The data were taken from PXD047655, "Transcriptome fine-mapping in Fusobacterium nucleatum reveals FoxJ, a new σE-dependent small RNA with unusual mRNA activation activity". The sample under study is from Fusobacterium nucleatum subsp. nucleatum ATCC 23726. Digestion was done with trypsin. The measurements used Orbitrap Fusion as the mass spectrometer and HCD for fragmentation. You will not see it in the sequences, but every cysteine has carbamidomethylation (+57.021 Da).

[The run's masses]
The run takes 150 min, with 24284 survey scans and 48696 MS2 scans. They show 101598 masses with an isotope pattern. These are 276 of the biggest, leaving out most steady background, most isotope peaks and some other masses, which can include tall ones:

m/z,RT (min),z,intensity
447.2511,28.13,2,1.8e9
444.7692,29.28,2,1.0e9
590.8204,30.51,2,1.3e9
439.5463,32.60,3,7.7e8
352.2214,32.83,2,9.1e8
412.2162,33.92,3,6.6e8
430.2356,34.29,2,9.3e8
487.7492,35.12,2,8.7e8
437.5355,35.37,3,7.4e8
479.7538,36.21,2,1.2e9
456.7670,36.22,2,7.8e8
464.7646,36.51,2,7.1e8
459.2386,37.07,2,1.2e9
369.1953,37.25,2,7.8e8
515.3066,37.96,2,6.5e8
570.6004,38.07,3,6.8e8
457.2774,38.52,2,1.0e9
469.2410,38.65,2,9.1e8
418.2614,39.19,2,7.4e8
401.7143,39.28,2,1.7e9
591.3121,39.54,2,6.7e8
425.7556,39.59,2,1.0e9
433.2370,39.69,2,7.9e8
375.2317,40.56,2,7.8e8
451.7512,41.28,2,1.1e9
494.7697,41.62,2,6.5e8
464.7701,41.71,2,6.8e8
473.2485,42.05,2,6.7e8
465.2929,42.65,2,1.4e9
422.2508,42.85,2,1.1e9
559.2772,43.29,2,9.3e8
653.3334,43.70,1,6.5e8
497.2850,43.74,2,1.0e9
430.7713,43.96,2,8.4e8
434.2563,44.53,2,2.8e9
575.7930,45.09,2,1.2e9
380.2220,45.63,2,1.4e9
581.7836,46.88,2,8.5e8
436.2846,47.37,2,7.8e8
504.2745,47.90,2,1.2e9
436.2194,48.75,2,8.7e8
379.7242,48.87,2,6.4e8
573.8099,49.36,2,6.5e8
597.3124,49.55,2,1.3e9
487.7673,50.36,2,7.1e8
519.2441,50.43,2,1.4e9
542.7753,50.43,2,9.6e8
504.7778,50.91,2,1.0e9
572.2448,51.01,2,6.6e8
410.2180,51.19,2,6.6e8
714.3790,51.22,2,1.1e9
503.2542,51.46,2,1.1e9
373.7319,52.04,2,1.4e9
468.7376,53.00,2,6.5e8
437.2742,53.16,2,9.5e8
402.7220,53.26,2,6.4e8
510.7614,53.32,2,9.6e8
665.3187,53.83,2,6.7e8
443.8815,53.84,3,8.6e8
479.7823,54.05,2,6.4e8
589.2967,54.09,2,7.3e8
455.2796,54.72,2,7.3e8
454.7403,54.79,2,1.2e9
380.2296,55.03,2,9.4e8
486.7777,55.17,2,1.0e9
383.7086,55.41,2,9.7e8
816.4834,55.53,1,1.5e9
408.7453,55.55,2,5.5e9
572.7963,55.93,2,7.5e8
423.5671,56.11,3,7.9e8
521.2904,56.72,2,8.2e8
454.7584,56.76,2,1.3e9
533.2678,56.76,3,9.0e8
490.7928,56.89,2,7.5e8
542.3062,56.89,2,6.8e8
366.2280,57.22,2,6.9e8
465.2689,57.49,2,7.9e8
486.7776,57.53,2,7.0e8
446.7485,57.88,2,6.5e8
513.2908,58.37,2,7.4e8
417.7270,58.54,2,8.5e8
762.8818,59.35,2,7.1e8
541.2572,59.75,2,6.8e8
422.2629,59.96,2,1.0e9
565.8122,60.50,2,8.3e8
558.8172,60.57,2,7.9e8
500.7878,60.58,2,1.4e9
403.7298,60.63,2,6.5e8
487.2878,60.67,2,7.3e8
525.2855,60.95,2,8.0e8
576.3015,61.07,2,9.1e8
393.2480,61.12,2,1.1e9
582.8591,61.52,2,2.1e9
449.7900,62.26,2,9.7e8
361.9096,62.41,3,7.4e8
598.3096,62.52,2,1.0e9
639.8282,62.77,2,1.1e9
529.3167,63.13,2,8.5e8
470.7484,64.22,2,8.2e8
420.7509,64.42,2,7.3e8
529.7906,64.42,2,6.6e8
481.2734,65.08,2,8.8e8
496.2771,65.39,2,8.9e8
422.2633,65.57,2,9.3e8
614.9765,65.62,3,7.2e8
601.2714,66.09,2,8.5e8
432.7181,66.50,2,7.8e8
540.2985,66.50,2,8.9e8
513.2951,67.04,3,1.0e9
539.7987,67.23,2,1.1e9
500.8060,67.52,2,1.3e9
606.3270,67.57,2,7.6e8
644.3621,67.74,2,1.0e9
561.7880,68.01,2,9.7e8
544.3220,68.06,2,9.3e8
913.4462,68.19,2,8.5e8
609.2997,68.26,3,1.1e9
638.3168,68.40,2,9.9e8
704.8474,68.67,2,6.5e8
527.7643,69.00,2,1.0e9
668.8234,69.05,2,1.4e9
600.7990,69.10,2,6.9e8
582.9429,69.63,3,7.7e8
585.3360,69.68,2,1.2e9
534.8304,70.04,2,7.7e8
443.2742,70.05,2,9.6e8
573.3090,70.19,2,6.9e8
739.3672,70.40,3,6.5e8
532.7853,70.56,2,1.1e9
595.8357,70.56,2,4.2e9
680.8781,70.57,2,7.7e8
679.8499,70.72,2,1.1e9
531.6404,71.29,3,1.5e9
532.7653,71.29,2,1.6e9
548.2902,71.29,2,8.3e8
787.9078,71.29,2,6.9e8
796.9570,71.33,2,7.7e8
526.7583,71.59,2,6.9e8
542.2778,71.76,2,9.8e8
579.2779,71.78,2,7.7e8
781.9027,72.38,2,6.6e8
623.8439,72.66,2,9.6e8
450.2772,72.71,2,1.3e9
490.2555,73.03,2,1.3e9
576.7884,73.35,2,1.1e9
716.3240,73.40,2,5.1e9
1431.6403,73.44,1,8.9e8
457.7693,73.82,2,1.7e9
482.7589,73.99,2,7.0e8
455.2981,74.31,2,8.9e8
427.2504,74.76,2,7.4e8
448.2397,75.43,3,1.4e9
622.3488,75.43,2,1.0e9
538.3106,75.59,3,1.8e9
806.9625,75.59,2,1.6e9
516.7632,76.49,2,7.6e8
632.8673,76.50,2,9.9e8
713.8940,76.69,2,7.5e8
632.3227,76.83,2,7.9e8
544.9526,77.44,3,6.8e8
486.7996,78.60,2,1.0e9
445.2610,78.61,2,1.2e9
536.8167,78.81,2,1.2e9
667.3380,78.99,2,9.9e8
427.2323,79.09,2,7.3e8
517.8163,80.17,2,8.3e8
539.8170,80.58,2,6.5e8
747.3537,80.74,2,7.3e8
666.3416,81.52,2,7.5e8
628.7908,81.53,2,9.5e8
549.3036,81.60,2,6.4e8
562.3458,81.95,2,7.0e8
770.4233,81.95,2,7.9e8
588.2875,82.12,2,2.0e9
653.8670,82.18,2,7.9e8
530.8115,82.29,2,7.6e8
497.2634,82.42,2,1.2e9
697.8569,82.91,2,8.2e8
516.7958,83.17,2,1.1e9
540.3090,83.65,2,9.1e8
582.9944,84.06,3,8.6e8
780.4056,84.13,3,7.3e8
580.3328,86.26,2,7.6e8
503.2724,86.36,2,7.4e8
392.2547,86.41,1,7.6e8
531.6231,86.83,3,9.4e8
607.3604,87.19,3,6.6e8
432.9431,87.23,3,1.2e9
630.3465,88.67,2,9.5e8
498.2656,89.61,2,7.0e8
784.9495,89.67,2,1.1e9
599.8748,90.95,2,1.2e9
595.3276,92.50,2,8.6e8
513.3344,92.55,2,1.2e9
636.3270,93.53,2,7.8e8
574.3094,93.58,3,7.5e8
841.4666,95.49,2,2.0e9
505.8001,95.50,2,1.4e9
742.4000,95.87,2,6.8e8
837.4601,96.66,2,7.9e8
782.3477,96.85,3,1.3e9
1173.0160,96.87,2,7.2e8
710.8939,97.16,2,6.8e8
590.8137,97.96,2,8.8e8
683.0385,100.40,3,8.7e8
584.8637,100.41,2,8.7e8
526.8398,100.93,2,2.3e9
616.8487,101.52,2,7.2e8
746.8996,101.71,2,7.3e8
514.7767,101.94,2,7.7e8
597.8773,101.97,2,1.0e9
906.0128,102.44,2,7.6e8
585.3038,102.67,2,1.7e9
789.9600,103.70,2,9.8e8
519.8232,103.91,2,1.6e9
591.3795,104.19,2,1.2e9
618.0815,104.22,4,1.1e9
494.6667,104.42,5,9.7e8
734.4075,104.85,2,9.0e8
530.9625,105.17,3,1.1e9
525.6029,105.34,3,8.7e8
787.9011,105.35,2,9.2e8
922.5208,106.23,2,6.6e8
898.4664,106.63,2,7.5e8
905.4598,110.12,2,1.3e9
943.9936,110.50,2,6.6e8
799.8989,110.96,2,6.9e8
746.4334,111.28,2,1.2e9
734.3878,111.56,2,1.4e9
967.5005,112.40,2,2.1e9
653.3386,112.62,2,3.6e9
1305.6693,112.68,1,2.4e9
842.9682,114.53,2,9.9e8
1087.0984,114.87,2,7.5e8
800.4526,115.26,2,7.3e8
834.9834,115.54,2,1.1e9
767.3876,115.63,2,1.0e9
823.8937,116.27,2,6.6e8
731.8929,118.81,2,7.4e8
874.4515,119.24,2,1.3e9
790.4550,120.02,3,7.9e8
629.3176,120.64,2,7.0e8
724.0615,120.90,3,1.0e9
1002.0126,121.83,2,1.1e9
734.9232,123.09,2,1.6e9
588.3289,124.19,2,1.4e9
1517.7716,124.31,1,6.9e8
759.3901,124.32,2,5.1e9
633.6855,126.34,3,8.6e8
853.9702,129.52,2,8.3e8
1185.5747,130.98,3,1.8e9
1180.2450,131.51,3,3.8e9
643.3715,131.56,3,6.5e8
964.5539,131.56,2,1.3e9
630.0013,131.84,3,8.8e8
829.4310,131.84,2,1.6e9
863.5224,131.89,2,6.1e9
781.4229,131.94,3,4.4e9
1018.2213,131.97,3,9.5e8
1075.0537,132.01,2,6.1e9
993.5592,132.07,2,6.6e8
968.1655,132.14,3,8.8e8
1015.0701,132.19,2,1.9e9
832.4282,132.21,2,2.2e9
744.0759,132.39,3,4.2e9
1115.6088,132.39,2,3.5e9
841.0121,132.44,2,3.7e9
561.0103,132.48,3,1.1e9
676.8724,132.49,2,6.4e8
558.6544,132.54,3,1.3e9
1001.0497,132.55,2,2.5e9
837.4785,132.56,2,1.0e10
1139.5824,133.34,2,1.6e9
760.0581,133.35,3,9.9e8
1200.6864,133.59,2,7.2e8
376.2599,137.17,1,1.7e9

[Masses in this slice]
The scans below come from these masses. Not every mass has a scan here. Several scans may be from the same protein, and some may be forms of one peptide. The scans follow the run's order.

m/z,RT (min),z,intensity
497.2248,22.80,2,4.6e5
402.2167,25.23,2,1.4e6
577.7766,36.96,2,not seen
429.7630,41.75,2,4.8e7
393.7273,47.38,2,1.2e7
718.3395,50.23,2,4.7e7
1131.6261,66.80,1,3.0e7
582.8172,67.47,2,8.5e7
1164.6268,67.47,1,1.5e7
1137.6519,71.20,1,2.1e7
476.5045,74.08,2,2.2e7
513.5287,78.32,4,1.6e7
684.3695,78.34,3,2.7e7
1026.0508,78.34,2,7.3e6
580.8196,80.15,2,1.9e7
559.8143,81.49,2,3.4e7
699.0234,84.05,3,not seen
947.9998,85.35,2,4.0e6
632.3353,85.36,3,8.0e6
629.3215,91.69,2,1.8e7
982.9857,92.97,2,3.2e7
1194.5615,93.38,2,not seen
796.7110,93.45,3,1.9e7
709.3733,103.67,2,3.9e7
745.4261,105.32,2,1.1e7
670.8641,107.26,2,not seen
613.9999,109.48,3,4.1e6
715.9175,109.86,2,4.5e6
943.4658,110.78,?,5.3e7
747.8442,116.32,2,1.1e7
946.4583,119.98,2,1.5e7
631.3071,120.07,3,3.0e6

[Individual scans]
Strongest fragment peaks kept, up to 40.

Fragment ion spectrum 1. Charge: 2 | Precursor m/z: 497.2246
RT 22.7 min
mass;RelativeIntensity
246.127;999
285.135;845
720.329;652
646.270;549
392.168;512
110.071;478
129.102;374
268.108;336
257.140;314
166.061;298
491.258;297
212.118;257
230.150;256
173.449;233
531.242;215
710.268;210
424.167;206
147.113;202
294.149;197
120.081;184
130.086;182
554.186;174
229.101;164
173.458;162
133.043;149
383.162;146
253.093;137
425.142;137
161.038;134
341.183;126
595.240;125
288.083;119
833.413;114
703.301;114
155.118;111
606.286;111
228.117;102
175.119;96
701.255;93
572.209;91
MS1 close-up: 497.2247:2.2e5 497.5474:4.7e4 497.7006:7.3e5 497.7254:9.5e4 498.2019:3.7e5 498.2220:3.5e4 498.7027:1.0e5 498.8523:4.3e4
Ion assignments:
m/z 175.119: y1+
m/z 491.258: y4+
m/z 606.286: y5+
m/z 720.329: y6+
m/z 833.413: y7+
m/z 703.301: y6-NH3+
m/z 701.255: b6-NH3+
m/z 133.043: a1+
Putative peptide: CINDQSTR [confident]
Source protein: ABC transporter, substrate-binding protein, family 5 (HMPREF0397_1636, D5REK1)

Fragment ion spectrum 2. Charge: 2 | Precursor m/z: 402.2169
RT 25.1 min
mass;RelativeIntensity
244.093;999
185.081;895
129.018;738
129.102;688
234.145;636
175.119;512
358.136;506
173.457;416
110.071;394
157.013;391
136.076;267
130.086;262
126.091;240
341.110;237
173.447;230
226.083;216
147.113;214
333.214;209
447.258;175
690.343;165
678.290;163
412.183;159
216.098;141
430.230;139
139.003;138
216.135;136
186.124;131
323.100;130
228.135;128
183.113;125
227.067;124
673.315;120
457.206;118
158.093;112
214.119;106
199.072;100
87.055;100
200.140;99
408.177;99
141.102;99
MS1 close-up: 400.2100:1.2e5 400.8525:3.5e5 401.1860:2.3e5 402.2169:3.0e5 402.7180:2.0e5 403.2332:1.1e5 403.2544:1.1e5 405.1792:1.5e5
Ion assignments:
m/z 147.113: y1+
m/z 234.145: y2+
m/z 333.214: y3+
m/z 447.258: y4+
m/z 690.343: y6+
m/z 228.135: b2+
m/z 129.102: y1-H2O+
m/z 130.086: y1-NH3+
m/z 216.135: y2-H2O+
m/z 430.230: y4-NH3+
m/z 673.315: y6-NH3+
m/z 200.140: a2+
m/z 358.136: int. NEN
m/z 457.206: int. NENV
m/z 87.055: immonium N
Putative peptide: INENVSK [confident]
Source protein: Cytidylate kinase (cmk, Q8RII8)

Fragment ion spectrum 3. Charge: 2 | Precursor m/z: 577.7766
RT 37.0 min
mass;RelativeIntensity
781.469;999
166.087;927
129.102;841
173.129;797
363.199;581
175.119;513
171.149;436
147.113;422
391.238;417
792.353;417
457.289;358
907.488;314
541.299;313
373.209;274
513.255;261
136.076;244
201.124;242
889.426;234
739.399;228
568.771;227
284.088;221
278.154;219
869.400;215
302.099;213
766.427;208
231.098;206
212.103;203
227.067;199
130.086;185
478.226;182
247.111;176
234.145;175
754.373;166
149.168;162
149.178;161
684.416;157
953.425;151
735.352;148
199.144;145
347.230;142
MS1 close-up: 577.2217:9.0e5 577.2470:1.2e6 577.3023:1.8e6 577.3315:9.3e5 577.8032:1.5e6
Ion assignments:
m/z 175.119: y1+
m/z 363.199: y3+
m/z 478.226: y4+
m/z 754.373: y6+
m/z 869.400: y7+
m/z 513.255: y8++
m/z 792.353: b6+
m/z 568.771: parent-H2O++
m/z 136.076: immonium Y
Putative peptide: ERDYIDSTR [confident]
Source protein: Cytidylate kinase (cmk, Q8RII8)
Probable second peptide in the scan: EDGAPNIGPKR, 2+, precursor 577.30. Ions: b3+ 302.099, y4+ 457.289, y6+ 684.416, y7+ 781.469

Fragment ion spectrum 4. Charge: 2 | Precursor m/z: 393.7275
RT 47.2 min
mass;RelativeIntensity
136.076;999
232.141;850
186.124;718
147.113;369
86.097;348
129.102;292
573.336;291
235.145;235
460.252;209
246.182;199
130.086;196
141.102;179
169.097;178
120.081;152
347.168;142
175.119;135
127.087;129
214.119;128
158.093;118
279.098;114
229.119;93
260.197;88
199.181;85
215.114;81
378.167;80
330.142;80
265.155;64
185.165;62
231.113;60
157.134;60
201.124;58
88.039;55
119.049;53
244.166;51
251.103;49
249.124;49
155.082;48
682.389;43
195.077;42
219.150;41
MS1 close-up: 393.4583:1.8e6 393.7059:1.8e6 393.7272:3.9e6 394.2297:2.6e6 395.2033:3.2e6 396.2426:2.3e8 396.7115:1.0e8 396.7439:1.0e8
Ion assignments:
m/z 175.119: y1+
m/z 232.141: y2+
m/z 347.168: y3+
m/z 460.252: y4+
m/z 573.336: y5+
m/z 214.119: b2+
m/z 158.093: y1-NH3+
m/z 215.114: y2-NH3+
m/z 330.142: y3-NH3+
m/z 186.124: a2+
m/z 201.124: int. LD-CO
m/z 229.119: int. LD
m/z 86.097: immonium L/I
m/z 88.039: immonium D
Putative peptide: NVILDGR [confident]
Source protein: Cytidylate kinase (cmk, Q8RII8)

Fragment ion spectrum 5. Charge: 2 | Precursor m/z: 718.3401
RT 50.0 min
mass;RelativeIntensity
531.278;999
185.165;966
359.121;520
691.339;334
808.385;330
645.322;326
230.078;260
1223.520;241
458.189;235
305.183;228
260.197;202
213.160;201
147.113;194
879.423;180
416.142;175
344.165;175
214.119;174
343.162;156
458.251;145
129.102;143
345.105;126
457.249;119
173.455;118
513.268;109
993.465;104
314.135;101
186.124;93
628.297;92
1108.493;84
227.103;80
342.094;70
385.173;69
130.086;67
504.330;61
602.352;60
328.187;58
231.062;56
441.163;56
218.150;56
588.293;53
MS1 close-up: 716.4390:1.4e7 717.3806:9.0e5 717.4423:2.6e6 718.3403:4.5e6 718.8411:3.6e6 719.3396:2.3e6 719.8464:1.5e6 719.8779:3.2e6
Ion assignments:
m/z 147.113: y1+
m/z 218.150: y2+
m/z 305.183: y3+
m/z 531.278: y5+
m/z 645.322: y6+
m/z 808.385: y7+
m/z 879.423: y8+
m/z 993.465: y9+
m/z 1108.493: y10+
m/z 1223.520: y11+
m/z 213.160: b2+
m/z 328.187: b3+
m/z 628.297: b6+
m/z 129.102: y1-H2O+
m/z 130.086: y1-NH3+
m/z 513.268: y5-H2O+
m/z 185.165: a2+
m/z 227.103: int. PE
m/z 230.078: int. DN
m/z 231.062: int. DD
m/z 314.135: int. PES
m/z 345.105: int. DDN
m/z 385.173: int. PESA
m/z 416.142: int. DDNA
Putative peptide: LVDDNAYNPESAK [confident]
Source protein: ABC transporter, substrate-binding protein, family 5 (HMPREF0397_1636, D5REK1)

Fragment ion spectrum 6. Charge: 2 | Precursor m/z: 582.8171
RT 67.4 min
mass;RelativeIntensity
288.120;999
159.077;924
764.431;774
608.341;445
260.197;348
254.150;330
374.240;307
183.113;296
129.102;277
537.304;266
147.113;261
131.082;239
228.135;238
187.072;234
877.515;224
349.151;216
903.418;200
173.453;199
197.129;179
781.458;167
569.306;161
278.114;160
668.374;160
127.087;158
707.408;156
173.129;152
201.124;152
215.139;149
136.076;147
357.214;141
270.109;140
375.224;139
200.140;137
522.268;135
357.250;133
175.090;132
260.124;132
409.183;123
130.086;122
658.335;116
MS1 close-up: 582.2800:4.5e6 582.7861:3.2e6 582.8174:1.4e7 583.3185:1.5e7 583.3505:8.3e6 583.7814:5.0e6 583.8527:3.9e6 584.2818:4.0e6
Ion assignments:
m/z 147.113: y1+
m/z 260.197: y2+
m/z 374.240: y3+
m/z 537.304: y4+
m/z 608.341: y5+
m/z 707.408: y6+
m/z 764.431: y7+
m/z 877.515: y8+
m/z 159.077: b2+
m/z 288.120: b3+
m/z 129.102: y1-H2O+
m/z 130.086: y1-NH3+
m/z 357.214: y3-NH3+
m/z 270.109: b3-H2O+
m/z 131.082: a2+
m/z 260.124: a3+
m/z 187.072: int. GE
m/z 200.140: int. NL-CO
m/z 228.135: int. NL
m/z 278.114: int. YN
m/z 349.151: int. AYN
m/z 136.076: immonium Y
Putative peptide: TGEIGVAYNLK [confident]
Source protein: ABC transporter, substrate-binding protein, family 5 (HMPREF0397_1636, D5REK1)

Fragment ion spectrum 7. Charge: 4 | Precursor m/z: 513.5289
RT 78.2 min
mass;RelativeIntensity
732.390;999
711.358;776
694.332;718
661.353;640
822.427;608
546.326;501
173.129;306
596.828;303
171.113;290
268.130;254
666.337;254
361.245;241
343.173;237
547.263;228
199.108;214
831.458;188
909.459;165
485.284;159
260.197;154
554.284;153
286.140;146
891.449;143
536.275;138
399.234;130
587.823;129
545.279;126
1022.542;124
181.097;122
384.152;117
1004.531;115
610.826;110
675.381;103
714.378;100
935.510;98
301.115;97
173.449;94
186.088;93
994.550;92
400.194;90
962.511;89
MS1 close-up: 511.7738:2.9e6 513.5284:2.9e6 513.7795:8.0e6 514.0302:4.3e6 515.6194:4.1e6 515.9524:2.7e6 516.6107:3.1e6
Ion assignments:
m/z 260.197: y2+
m/z 361.245: y3+
m/z 546.326: y5+
m/z 661.353: y6+
m/z 732.390: y7+
m/z 831.458: y8+
m/z 343.173: b3+
m/z 400.194: b4+
m/z 547.263: b5+
m/z 694.332: b6+
m/z 822.427: b7+
m/z 554.284: b10++
m/z 610.826: b11++
m/z 714.378: y7-H2O+
m/z 545.279: b10-H2O++
m/z 666.337: a6+
m/z 171.113: int. VA
m/z 181.097: int. PT-H2O
m/z 186.088: int. GQ
m/z 199.108: int. PT
m/z 268.130: int. PTS-H2O
m/z 286.140: int. PTS
m/z 301.115: int. DGQ
Putative peptide: RADGFFKPTSIVADGQTLK [confident]
Source protein: ABC transporter, substrate-binding protein, family 5 (HMPREF0397_1636, D5REK1)

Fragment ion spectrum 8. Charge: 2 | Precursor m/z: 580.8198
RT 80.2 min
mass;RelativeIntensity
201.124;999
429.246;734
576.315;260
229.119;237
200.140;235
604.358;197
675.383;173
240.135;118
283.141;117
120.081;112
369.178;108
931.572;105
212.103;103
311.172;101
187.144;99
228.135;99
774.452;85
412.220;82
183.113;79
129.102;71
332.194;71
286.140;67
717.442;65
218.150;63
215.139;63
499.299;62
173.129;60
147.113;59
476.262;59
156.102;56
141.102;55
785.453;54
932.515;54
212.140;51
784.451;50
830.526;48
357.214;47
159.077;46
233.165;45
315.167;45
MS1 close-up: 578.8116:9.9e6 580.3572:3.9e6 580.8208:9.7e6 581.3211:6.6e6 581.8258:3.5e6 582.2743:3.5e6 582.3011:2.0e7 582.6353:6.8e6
Ion assignments:
m/z 147.113: y1+
m/z 218.150: y2+
m/z 332.194: y3+
m/z 429.246: y4+
m/z 576.315: y5+
m/z 675.383: y6+
m/z 774.452: y7+
m/z 932.515: y9+
m/z 229.119: b2+
m/z 286.140: b3+
m/z 129.102: y1-H2O+
m/z 200.140: y2-H2O+
m/z 315.167: y3-NH3+
m/z 412.220: y4-NH3+
m/z 369.178: b4-H2O+
m/z 201.124: a2+
m/z 159.077: int. GT
m/z 212.103: int. PN
m/z 283.141: int. PNA
m/z 357.214: int. GTVV
m/z 120.081: immonium F
Putative peptide: DIGTVVFPNAK [confident]
Source protein: Cytidylate kinase (cmk, Q8RII8)
Probable second peptide in the scan: NITIIPFGRK, 2+, precursor 579.85. Ions: b2+ 228.135, y5+ 604.358, y6+ 717.442, y7+ 830.526, y8+ 931.572

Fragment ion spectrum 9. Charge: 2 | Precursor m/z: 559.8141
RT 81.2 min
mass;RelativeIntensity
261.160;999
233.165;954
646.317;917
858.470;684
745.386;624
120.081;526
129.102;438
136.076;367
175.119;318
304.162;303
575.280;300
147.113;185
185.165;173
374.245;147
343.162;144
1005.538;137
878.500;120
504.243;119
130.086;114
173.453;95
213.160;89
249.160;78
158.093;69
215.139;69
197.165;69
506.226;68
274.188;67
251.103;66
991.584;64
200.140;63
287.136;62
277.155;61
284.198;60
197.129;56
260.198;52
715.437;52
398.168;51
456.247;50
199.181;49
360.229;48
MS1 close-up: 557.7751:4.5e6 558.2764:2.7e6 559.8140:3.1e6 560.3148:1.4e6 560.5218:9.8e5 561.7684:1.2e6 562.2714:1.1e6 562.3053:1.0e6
Ion assignments:
m/z 175.119: y1+
m/z 304.162: y2+
m/z 504.243: y4+
m/z 575.280: y5+
m/z 646.317: y6+
m/z 745.386: y7+
m/z 858.470: y8+
m/z 1005.538: y9+
m/z 261.160: b2+
m/z 374.245: b3+
m/z 158.093: y1-NH3+
m/z 287.136: y2-NH3+
m/z 233.165: a2+
m/z 185.165: int. LV-CO
m/z 213.160: int. LV
m/z 284.198: int. LVA
m/z 343.162: int. AAAE
m/z 360.229: int. FLV
m/z 120.081: immonium F
Putative peptide: IFLVAAAEER [confident]
Source protein: Cytidylate kinase (cmk, Q8RII8)

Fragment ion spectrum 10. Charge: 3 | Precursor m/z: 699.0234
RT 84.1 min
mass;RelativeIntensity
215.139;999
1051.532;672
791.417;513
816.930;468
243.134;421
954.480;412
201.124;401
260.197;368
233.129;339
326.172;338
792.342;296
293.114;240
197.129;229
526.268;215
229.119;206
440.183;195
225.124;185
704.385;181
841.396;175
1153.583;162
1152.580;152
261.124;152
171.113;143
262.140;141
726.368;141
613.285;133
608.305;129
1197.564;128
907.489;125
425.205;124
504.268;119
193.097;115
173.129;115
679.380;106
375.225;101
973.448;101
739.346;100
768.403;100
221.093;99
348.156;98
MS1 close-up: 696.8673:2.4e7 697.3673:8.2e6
Ion assignments:
m/z 262.140: y2+
m/z 425.205: y3+
m/z 613.285: y5+
m/z 726.368: y6+
m/z 841.396: y7+
m/z 954.480: y8+
m/z 1197.564: y10+
m/z 768.403: y13++
m/z 816.930: y14++
m/z 171.113: b2+
m/z 679.380: int. PPIKNE
Putative peptide: IGYEPPIKNEIDLSTYDK [confident]
Source protein: Flavodoxin-like domain-containing protein (HMPREF0397_1702, D5RER7)
Probable second peptide in the scan: EITPYSSLEDIK, 2+, precursor 697.86. Ions: b2+ 243.134, y2+ 260.197, y3+ 375.225, y4+ 504.268, y6+ 704.385, y7+ 791.417, y9+ 1051.532, y10+ 1152.580

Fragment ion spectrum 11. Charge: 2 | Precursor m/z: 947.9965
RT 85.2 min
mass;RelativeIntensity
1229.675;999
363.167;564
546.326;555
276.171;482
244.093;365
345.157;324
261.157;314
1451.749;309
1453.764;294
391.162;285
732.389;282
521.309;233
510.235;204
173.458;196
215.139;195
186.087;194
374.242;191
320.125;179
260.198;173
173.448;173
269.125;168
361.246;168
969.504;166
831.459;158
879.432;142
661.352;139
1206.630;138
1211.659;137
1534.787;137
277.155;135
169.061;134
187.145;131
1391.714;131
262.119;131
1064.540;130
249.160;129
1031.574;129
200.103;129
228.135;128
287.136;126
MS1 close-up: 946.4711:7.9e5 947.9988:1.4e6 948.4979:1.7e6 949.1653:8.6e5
Compared with scan 7, this peptide measures about 156.11 Da lighter. The peaks in common include that scan's y2+, y3+, y5+, y6+, y7+ and y8+. Shifted by that mass: scan 7's b4+ to 244.093 (b3+ here), b5+ to 391.162 (b4+ here).
Ion assignments:
m/z 260.198: y2+
m/z 361.246: y3+
m/z 546.326: y5+
m/z 661.352: y6+
m/z 732.389: y7+
m/z 831.459: y8+
m/z 1031.574: y10+
m/z 1229.675: y12+
m/z 244.093: b3+
m/z 391.162: b4+
m/z 1064.540: b10+
m/z 1211.659: y12-H2O+
m/z 169.061: b2-H2O+
m/z 363.167: a4+
m/z 269.125: int. GQT-H2O
m/z 287.136: int. GQT
m/z 320.125: int. DGF
Putative peptide: ADGFFKPTSIVADGQTLK [confident]
Source protein: ABC transporter, substrate-binding protein, family 5 (HMPREF0397_1636, D5REK1)

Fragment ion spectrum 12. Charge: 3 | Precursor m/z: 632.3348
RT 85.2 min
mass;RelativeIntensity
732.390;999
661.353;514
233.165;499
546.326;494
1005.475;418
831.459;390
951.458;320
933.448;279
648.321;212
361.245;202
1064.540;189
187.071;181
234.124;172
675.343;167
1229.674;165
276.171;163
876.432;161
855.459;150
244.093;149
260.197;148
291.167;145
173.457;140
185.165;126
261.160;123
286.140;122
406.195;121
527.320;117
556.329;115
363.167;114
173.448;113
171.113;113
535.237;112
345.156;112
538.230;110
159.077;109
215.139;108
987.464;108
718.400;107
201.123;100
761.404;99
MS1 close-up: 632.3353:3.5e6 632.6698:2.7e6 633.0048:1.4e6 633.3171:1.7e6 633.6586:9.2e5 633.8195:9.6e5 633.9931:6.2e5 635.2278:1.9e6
The same neutral mass as scan 11, at another charge and at about the same time. The peaks in common include scan 11's b10+, y2+, y3+, y5+, y6+, y7+, y8+ and y12+.
Ion assignments:
m/z 260.197: y2+
m/z 361.245: y3+
m/z 546.326: y5+
m/z 661.353: y6+
m/z 732.390: y7+
m/z 831.459: y8+
m/z 1229.674: y12+
m/z 187.071: b2+
m/z 244.093: b3+
m/z 538.230: b5+
m/z 951.458: b9+
m/z 1064.540: b10+
m/z 675.343: b13++
m/z 648.321: b6-H2O+
m/z 933.448: b9-H2O+
m/z 159.077: a2+
m/z 171.113: int. VA
m/z 201.123: int. SI
m/z 215.139: int. TL
m/z 276.171: int. FK
m/z 286.140: int. PTS
Putative peptide: ADGFFKPTSIVADGQTLK [confident]
Source protein: ABC transporter, substrate-binding protein, family 5 (HMPREF0397_1636, D5REK1)

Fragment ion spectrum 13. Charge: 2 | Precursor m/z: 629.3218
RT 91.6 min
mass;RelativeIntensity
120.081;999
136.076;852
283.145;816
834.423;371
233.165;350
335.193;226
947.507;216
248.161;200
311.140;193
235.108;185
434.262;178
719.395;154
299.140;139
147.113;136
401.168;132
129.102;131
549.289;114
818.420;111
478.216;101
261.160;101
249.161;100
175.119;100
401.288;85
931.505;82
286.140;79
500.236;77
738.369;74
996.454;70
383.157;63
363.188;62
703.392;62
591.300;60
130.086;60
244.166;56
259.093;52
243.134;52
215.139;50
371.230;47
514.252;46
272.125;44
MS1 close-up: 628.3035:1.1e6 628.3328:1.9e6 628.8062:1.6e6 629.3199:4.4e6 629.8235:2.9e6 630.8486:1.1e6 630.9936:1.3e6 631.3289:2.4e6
Ion assignments:
m/z 147.113: y1+
m/z 248.161: y2+
m/z 335.193: y3+
m/z 434.262: y4+
m/z 549.289: y5+
m/z 719.395: y7+
m/z 834.423: y8+
m/z 947.507: y9+
m/z 311.140: b2+
m/z 129.102: y1-H2O+
m/z 130.086: y1-NH3+
m/z 283.145: a2+
m/z 286.140: int. LN(deam)G
m/z 401.168: int. N(deam)GID
m/z 120.081: immonium F
m/z 136.076: immonium Y
Putative peptide: FYLN(deam)GIDVSTK [confident]
Source protein: a variant or close relative of Cytidylate kinase (cmk, Q8RII8)

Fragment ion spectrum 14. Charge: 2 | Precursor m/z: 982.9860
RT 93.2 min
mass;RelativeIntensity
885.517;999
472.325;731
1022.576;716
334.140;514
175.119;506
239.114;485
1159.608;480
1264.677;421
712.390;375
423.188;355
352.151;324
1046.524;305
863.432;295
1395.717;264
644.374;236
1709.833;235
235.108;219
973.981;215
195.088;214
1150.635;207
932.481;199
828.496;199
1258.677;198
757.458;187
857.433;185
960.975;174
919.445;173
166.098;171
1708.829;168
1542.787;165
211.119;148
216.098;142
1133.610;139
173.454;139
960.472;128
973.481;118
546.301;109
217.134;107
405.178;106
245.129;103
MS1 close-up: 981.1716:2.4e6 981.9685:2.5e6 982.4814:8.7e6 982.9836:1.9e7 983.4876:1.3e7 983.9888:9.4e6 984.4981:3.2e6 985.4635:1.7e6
Ion assignments:
m/z 175.119: y1+
m/z 472.325: y4+
m/z 644.374: y6+
m/z 757.458: y7+
m/z 828.496: y8+
m/z 885.517: y9+
m/z 1022.576: y10+
m/z 1150.635: y11+
m/z 1264.677: y12+
m/z 1395.717: y13+
m/z 1542.787: y14+
m/z 352.151: b3+
m/z 423.188: b4+
m/z 1133.610: y11-NH3+
m/z 334.140: b3-H2O+
m/z 405.178: b4-H2O+
m/z 973.981: parent-H2O++
m/z 195.088: int. HG
m/z 235.108: int. YA
Putative peptide: STYAFMNQHGALGDLALR [confident]
Source protein: ABC transporter, substrate-binding protein, family 5 (HMPREF0397_1636, D5REK1)

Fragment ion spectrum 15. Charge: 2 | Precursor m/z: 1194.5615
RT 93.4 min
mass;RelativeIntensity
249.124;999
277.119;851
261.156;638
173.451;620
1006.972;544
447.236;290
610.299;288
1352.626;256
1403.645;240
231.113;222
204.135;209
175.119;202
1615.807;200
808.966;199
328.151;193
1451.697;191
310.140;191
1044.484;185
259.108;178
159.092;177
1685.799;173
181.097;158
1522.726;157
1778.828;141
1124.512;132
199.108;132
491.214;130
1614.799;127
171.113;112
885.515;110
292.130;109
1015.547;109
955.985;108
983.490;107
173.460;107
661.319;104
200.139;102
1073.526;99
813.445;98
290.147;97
Ion assignments:
m/z 204.135: y2+
m/z 261.156: y3+
m/z 447.236: y4+
m/z 610.299: y5+
m/z 1124.512: y9+
m/z 1352.626: y11+
m/z 1451.697: y12+
m/z 1522.726: y13+
m/z 1685.799: y14+
m/z 1006.972: y17++
m/z 277.119: b2+
m/z 1778.828: b15+
m/z 259.108: b2-H2O+
m/z 249.124: a2+
m/z 171.113: int. AV
m/z 181.097: int. PT-H2O
m/z 199.108: int. PT
m/z 310.140: int. PTE-H2O
m/z 328.151: int. PTE
m/z 491.214: int. PTEY
m/z 661.319: int. PTEYAV
m/z 159.092: immonium W
Putative peptide: EFVPTEYAVVERNEDYWGGK [confident]
Source protein: ABC transporter, substrate-binding protein, family 5 (HMPREF0397_1636, D5REK1)

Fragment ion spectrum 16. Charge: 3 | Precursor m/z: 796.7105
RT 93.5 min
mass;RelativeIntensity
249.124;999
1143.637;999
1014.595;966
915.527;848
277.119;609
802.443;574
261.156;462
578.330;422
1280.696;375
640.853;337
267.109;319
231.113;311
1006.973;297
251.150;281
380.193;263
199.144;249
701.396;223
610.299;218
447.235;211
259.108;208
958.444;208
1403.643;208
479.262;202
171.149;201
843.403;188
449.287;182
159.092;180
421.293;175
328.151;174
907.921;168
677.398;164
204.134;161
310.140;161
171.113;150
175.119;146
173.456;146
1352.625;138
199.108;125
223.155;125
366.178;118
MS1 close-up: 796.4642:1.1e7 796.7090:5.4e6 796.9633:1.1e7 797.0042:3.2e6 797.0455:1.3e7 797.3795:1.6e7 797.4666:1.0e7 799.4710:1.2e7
Same neutral mass as scan 15, in a different charge state and at about the same time. Shared peaks include scan 15's b2+, y2+, y3+, y4+, y5+, y11+ and y17++.
Ion assignments:
m/z 204.134: y2+
m/z 261.156: y3+
m/z 447.235: y4+
m/z 610.299: y5+
m/z 1352.625: y11+
m/z 843.403: y14++
m/z 907.921: y15++
m/z 958.444: y16++
m/z 1006.973: y17++
m/z 277.119: b2+
m/z 259.108: b2-H2O+
m/z 249.124: a2+
m/z 310.140: int. PTE-H2O
m/z 328.151: int. PTE
m/z 159.092: immonium W
Putative peptide: EFVPTEYAVVERNEDYWGGK [confident]
Source protein: ABC transporter, substrate-binding protein, family 5 (HMPREF0397_1636, D5REK1)
Probable second peptide in the scan: VVLHEVLTAELAAAR, 2+, precursor 796.46. Ions: y1+ 175.119, b2+ 199.144, b4+ 449.287, b5+ 578.330, b6+ 677.398, y7+ 701.396, y8+ 802.443, y9+ 915.527, y10+ 1014.595, y11+ 1143.637, y12+ 1280.696

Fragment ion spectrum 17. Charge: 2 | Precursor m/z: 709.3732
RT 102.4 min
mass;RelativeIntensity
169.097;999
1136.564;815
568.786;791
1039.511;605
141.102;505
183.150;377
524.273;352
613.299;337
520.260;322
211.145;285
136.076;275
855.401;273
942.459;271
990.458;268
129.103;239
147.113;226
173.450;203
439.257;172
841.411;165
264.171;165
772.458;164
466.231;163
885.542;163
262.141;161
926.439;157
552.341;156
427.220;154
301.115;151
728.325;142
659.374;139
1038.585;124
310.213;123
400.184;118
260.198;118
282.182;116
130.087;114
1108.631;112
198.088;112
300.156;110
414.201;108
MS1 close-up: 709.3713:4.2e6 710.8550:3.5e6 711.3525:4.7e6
Ion assignments:
m/z 147.113: y1+
m/z 262.141: y2+
m/z 466.231: y4+
m/z 613.299: y5+
m/z 728.325: y6+
m/z 841.411: y7+
m/z 942.459: y8+
m/z 1039.511: y9+
m/z 520.260: y9++
m/z 1136.564: y10+
m/z 568.786: y10++
m/z 169.097: b2+
m/z 282.182: b3+
m/z 129.103: y1-H2O+
m/z 130.087: y1-NH3+
m/z 264.171: b3-H2O+
m/z 141.102: a2+
m/z 183.150: int. PI-CO
m/z 211.145: int. PI
m/z 427.220: int. PTLD
m/z 524.273: int. PPTLD
Putative peptide: APIPPTLDFGFDK [confident]
Source protein: ABC transporter, substrate-binding protein, family 5 (HMPREF0397_1636, D5REK1)

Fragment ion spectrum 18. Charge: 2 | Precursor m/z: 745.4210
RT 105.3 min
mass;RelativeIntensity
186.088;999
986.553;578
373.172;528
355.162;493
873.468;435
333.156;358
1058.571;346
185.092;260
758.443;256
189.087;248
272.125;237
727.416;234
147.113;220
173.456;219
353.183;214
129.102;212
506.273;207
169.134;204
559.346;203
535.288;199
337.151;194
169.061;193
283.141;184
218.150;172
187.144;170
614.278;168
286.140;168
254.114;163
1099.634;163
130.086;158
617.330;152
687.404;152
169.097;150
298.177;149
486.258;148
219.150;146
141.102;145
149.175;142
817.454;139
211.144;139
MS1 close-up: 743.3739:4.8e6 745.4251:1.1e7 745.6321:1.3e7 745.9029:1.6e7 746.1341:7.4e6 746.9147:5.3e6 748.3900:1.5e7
Ion assignments: none made
Putative peptide: no peptide assigned
Some peaks fit a peptide that may have been co-isolated: STTTILDAANELIK, 2+, precursor 745.41. Ions: y1+ 147.113, b2+ 189.087, y6+ 687.404, y7+ 758.443, y8+ 873.468, y9+ 986.553, y10+ 1099.634

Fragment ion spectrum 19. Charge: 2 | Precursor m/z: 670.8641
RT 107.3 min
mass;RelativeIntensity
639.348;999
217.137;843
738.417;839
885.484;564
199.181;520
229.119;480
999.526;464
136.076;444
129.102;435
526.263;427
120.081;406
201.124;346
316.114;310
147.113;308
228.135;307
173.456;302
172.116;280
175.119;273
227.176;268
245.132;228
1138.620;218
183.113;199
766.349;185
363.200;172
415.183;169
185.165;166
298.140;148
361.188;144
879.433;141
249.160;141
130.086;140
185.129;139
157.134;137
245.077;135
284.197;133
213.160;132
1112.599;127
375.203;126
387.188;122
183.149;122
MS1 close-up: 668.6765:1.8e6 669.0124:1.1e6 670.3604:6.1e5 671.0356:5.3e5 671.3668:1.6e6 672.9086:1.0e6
Ion assignments:
m/z 175.119: y1+
m/z 363.200: y3+
m/z 526.263: y4+
m/z 639.348: y5+
m/z 738.417: y6+
m/z 885.484: y7+
m/z 999.526: y8+
m/z 229.119: b2+
m/z 201.124: a2+
m/z 185.165: int. VI-CO
m/z 213.160: int. VI
m/z 228.135: int. LN
m/z 361.188: int. NFV
m/z 375.203: int. LNF
m/z 120.081: immonium F
m/z 136.076: immonium Y
Putative peptide: LDLNFVIYTSR [confident]
Source protein: ABC transporter, substrate-binding protein, family 5 (HMPREF0397_1636, D5REK1)

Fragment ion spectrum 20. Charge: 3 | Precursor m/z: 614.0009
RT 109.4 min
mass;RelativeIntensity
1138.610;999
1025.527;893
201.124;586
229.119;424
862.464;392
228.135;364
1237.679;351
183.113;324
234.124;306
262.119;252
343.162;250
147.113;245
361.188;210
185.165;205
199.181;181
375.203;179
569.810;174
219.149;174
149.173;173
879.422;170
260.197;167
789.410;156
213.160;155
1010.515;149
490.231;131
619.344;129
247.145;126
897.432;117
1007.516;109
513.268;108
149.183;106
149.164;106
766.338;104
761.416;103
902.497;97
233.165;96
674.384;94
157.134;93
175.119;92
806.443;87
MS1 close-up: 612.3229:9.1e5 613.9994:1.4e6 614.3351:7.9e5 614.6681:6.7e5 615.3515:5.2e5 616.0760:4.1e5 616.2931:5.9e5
Against scan 19, this peptide measures about 499.27 Da heavier. The peaks in common include that scan's b2+. Moved by the same mass: that scan's y1+ to 674.384 (y5+ here), y3+ to 862.464 (y7+ here), y4+ to 1025.527 (y8+ here), y5+ to 1138.610 (y9+ here), y6+ to 1237.679 (y10+ here).
Ion assignments:
m/z 147.113: y1+
m/z 260.197: y2+
m/z 674.384: y5+
m/z 761.416: y6+
m/z 862.464: y7+
m/z 1025.527: y8+
m/z 513.268: y8++
m/z 1138.610: y9+
m/z 569.810: y9++
m/z 1237.679: y10+
m/z 619.344: y10++
m/z 806.443: y13++
m/z 229.119: b2+
m/z 1007.516: y8-H2O+
m/z 201.124: a2+
m/z 185.165: int. VI-CO
m/z 213.160: int. VI
m/z 219.149: int. FV-CO
m/z 228.135: int. LN
m/z 234.124: int. NF-CO
m/z 247.145: int. FV
m/z 262.119: int. NF
m/z 343.162: int. DLN
m/z 361.188: int. NFV
m/z 375.203: int. LNF
m/z 490.231: int. DLNF
Putative peptide: LDLNFVIYTSREELK [confident]
Source protein: ABC transporter, substrate-binding protein, family 5 (HMPREF0397_1636, D5REK1)

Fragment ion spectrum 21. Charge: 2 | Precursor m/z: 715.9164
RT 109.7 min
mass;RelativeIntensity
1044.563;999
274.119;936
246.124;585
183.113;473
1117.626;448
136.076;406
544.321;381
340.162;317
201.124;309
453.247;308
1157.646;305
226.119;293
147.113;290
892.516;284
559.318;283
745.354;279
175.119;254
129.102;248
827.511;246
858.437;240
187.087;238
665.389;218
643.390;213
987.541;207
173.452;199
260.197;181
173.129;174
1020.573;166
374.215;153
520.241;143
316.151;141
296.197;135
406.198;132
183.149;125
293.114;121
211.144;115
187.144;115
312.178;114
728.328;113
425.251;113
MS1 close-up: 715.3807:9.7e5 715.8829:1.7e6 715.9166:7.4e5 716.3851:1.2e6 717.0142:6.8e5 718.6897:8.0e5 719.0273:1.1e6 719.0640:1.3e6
Ion assignments:
m/z 147.113: y1+
m/z 260.197: y2+
m/z 665.389: y5+
m/z 892.516: y7+
m/z 1020.573: y8+
m/z 1117.626: y9+
m/z 559.318: y9++
m/z 201.124: b2+
m/z 129.102: y1-H2O+
m/z 183.113: b2-H2O+
m/z 296.197: b3-H2O+
m/z 173.129: a2+
m/z 340.162: int. PQN
m/z 406.198: int. IYE
m/z 453.247: int. LPQN
m/z 520.241: int. NIYE
m/z 745.354: int. PQNIYE
m/z 136.076: immonium Y
Putative peptide: VTLPQNIYEIIK [confident]
Source protein: Uncharacterized protein (HMPREF0397_1345, D5RDR0)
Probable second peptide in the scan: SWIGCIAVGIAQR, 2+, precursor 715.88. Ions: y1+ 175.119, b2+ 274.119, y3+ 374.215, y5+ 544.321, y6+ 643.390, y8+ 827.511, y9+ 987.541, y10+ 1044.563, y11+ 1157.646

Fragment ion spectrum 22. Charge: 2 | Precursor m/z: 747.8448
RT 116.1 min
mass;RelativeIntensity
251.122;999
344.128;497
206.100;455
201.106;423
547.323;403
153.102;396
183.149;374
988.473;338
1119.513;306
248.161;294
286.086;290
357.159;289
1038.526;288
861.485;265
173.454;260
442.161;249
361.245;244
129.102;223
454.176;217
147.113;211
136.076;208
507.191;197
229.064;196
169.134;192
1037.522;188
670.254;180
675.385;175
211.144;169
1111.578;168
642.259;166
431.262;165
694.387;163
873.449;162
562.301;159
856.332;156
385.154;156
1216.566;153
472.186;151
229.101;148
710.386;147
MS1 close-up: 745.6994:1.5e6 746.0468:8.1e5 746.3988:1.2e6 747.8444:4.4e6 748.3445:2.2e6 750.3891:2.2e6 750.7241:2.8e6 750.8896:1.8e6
Ion assignments:
m/z 147.113: y1+
m/z 248.161: y2+
m/z 361.245: y3+
m/z 547.323: y4+
m/z 710.386: y5+
m/z 873.449: y6+
m/z 988.473: y7+
m/z 1119.513: y8+
m/z 1216.566: y9+
m/z 129.102: y1-H2O+
m/z 251.122: a2+
m/z 344.128: int. PMD
m/z 442.161: int. DYY
m/z 507.191: int. PMDY
m/z 670.254: int. PMDYY
m/z 856.332: int. PMDYYW
m/z 136.076: immonium Y
Putative peptide: MFPMDYYWLTK [confident]
Source protein: ABC transporter, substrate-binding protein, family 5 (HMPREF0397_1636, D5REK1)

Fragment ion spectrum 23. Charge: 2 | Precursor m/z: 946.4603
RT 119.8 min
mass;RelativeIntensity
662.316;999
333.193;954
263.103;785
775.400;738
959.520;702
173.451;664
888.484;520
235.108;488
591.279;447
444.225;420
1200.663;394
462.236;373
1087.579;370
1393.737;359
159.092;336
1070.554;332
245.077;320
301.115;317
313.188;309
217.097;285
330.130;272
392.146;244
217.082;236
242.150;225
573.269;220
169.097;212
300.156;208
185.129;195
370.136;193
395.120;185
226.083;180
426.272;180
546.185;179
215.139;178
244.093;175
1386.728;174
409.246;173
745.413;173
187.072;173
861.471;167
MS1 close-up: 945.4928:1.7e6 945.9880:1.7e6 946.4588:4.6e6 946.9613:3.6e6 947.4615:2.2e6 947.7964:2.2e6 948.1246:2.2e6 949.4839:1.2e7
Ion assignments:
m/z 333.193: y2+
m/z 462.236: y3+
m/z 591.279: y4+
m/z 662.316: y5+
m/z 775.400: y6+
m/z 888.484: y7+
m/z 959.520: y8+
m/z 1087.579: y9+
m/z 1200.663: y10+
m/z 1386.728: y12+
m/z 263.103: b2+
m/z 392.146: b3+
m/z 444.225: y3-H2O+
m/z 573.269: y4-H2O+
m/z 1070.554: y9-NH3+
m/z 546.185: b5-NH3+
m/z 235.108: a2+
m/z 185.129: int. AL
m/z 187.072: int. GE
m/z 217.082: int. DE-CO
m/z 226.083: int. EN-H2O
m/z 242.150: int. LQ
m/z 244.093: int. EN
m/z 245.077: int. DE
m/z 300.156: int. GEL
m/z 301.115: int. ENG
m/z 313.188: int. LQA
m/z 330.130: int. AEE
m/z 426.272: int. LQAL
m/z 159.092: immonium W
Putative peptide: FDENGELQALLAEEWK [confident]
Source protein: ABC transporter, substrate-binding protein, family 5 (HMPREF0397_1636, D5REK1)

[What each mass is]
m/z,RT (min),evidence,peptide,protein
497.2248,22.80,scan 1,CINDQSTR,"ABC transporter, substrate-binding protein, family 5 (D5REK1)"
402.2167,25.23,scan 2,INENVSK,cmk
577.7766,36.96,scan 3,ERDYIDSTR,cmk
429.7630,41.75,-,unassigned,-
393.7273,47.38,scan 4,NVILDGR,cmk
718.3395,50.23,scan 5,LVDDNAYNPESAK,"ABC transporter, substrate-binding protein, family 5 (D5REK1)"
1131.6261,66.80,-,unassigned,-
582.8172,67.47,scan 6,TGEIGVAYNLK,"ABC transporter, substrate-binding protein, family 5 (D5REK1)"
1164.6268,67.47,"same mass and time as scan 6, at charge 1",TGEIGVAYNLK,"ABC transporter, substrate-binding protein, family 5 (D5REK1)"
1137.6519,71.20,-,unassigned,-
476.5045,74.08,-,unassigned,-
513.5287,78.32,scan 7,RADGFFKPTSIVADGQTLK,"ABC transporter, substrate-binding protein, family 5 (D5REK1)"
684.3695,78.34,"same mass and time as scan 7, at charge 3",RADGFFKPTSIVADGQTLK,"ABC transporter, substrate-binding protein, family 5 (D5REK1)"
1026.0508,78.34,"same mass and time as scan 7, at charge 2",RADGFFKPTSIVADGQTLK,"ABC transporter, substrate-binding protein, family 5 (D5REK1)"
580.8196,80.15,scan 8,DIGTVVFPNAK,cmk
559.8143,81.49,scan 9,IFLVAAAEER,cmk
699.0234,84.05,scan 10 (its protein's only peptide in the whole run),IGYEPPIKNEIDLSTYDK,Flavodoxin-like domain-containing protein (D5RER7) (rests on one peptide)
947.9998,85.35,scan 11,ADGFFKPTSIVADGQTLK,"ABC transporter, substrate-binding protein, family 5 (D5REK1)"
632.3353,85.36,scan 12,ADGFFKPTSIVADGQTLK,"ABC transporter, substrate-binding protein, family 5 (D5REK1)"
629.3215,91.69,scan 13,FYLN(deam)GIDVSTK,a variant or close relative of cmk
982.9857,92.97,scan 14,STYAFMNQHGALGDLALR,"ABC transporter, substrate-binding protein, family 5 (D5REK1)"
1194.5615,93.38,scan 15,EFVPTEYAVVERNEDYWGGK,"ABC transporter, substrate-binding protein, family 5 (D5REK1)"
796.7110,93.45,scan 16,EFVPTEYAVVERNEDYWGGK,"ABC transporter, substrate-binding protein, family 5 (D5REK1)"
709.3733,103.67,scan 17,APIPPTLDFGFDK,"ABC transporter, substrate-binding protein, family 5 (D5REK1)"
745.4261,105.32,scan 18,unassigned,-
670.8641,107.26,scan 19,LDLNFVIYTSR,"ABC transporter, substrate-binding protein, family 5 (D5REK1)"
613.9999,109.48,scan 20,LDLNFVIYTSREELK,"ABC transporter, substrate-binding protein, family 5 (D5REK1)"
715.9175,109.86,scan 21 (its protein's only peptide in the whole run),VTLPQNIYEIIK,Uncharacterized protein (D5RDR0) (rests on one peptide)
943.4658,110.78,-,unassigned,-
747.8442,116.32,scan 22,MFPMDYYWLTK,"ABC transporter, substrate-binding protein, family 5 (D5REK1)"
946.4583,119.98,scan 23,FDENGELQALLAEEWK,"ABC transporter, substrate-binding protein, family 5 (D5REK1)"
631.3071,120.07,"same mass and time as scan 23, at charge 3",FDENGELQALLAEEWK,"ABC transporter, substrate-binding protein, family 5 (D5REK1)"

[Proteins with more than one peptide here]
- Scans 1, 5, 6, 7, 11, 12, 14, 15, 16, 17, 19, 20, 22 and 23: 12 peptides of ABC transporter, substrate-binding protein, family 5 (HMPREF0397_1636, D5REK1). These scans cover residues 78-93, 135-153, 199-218, 228-235, 241-251, 274-291, 317-342, 367-381 and 510-520 of its 526 residues.
- Scans 2, 3, 4, 8, 9 and 13: 6 peptides of Cytidylate kinase (cmk, Q8RII8) or of its close relatives.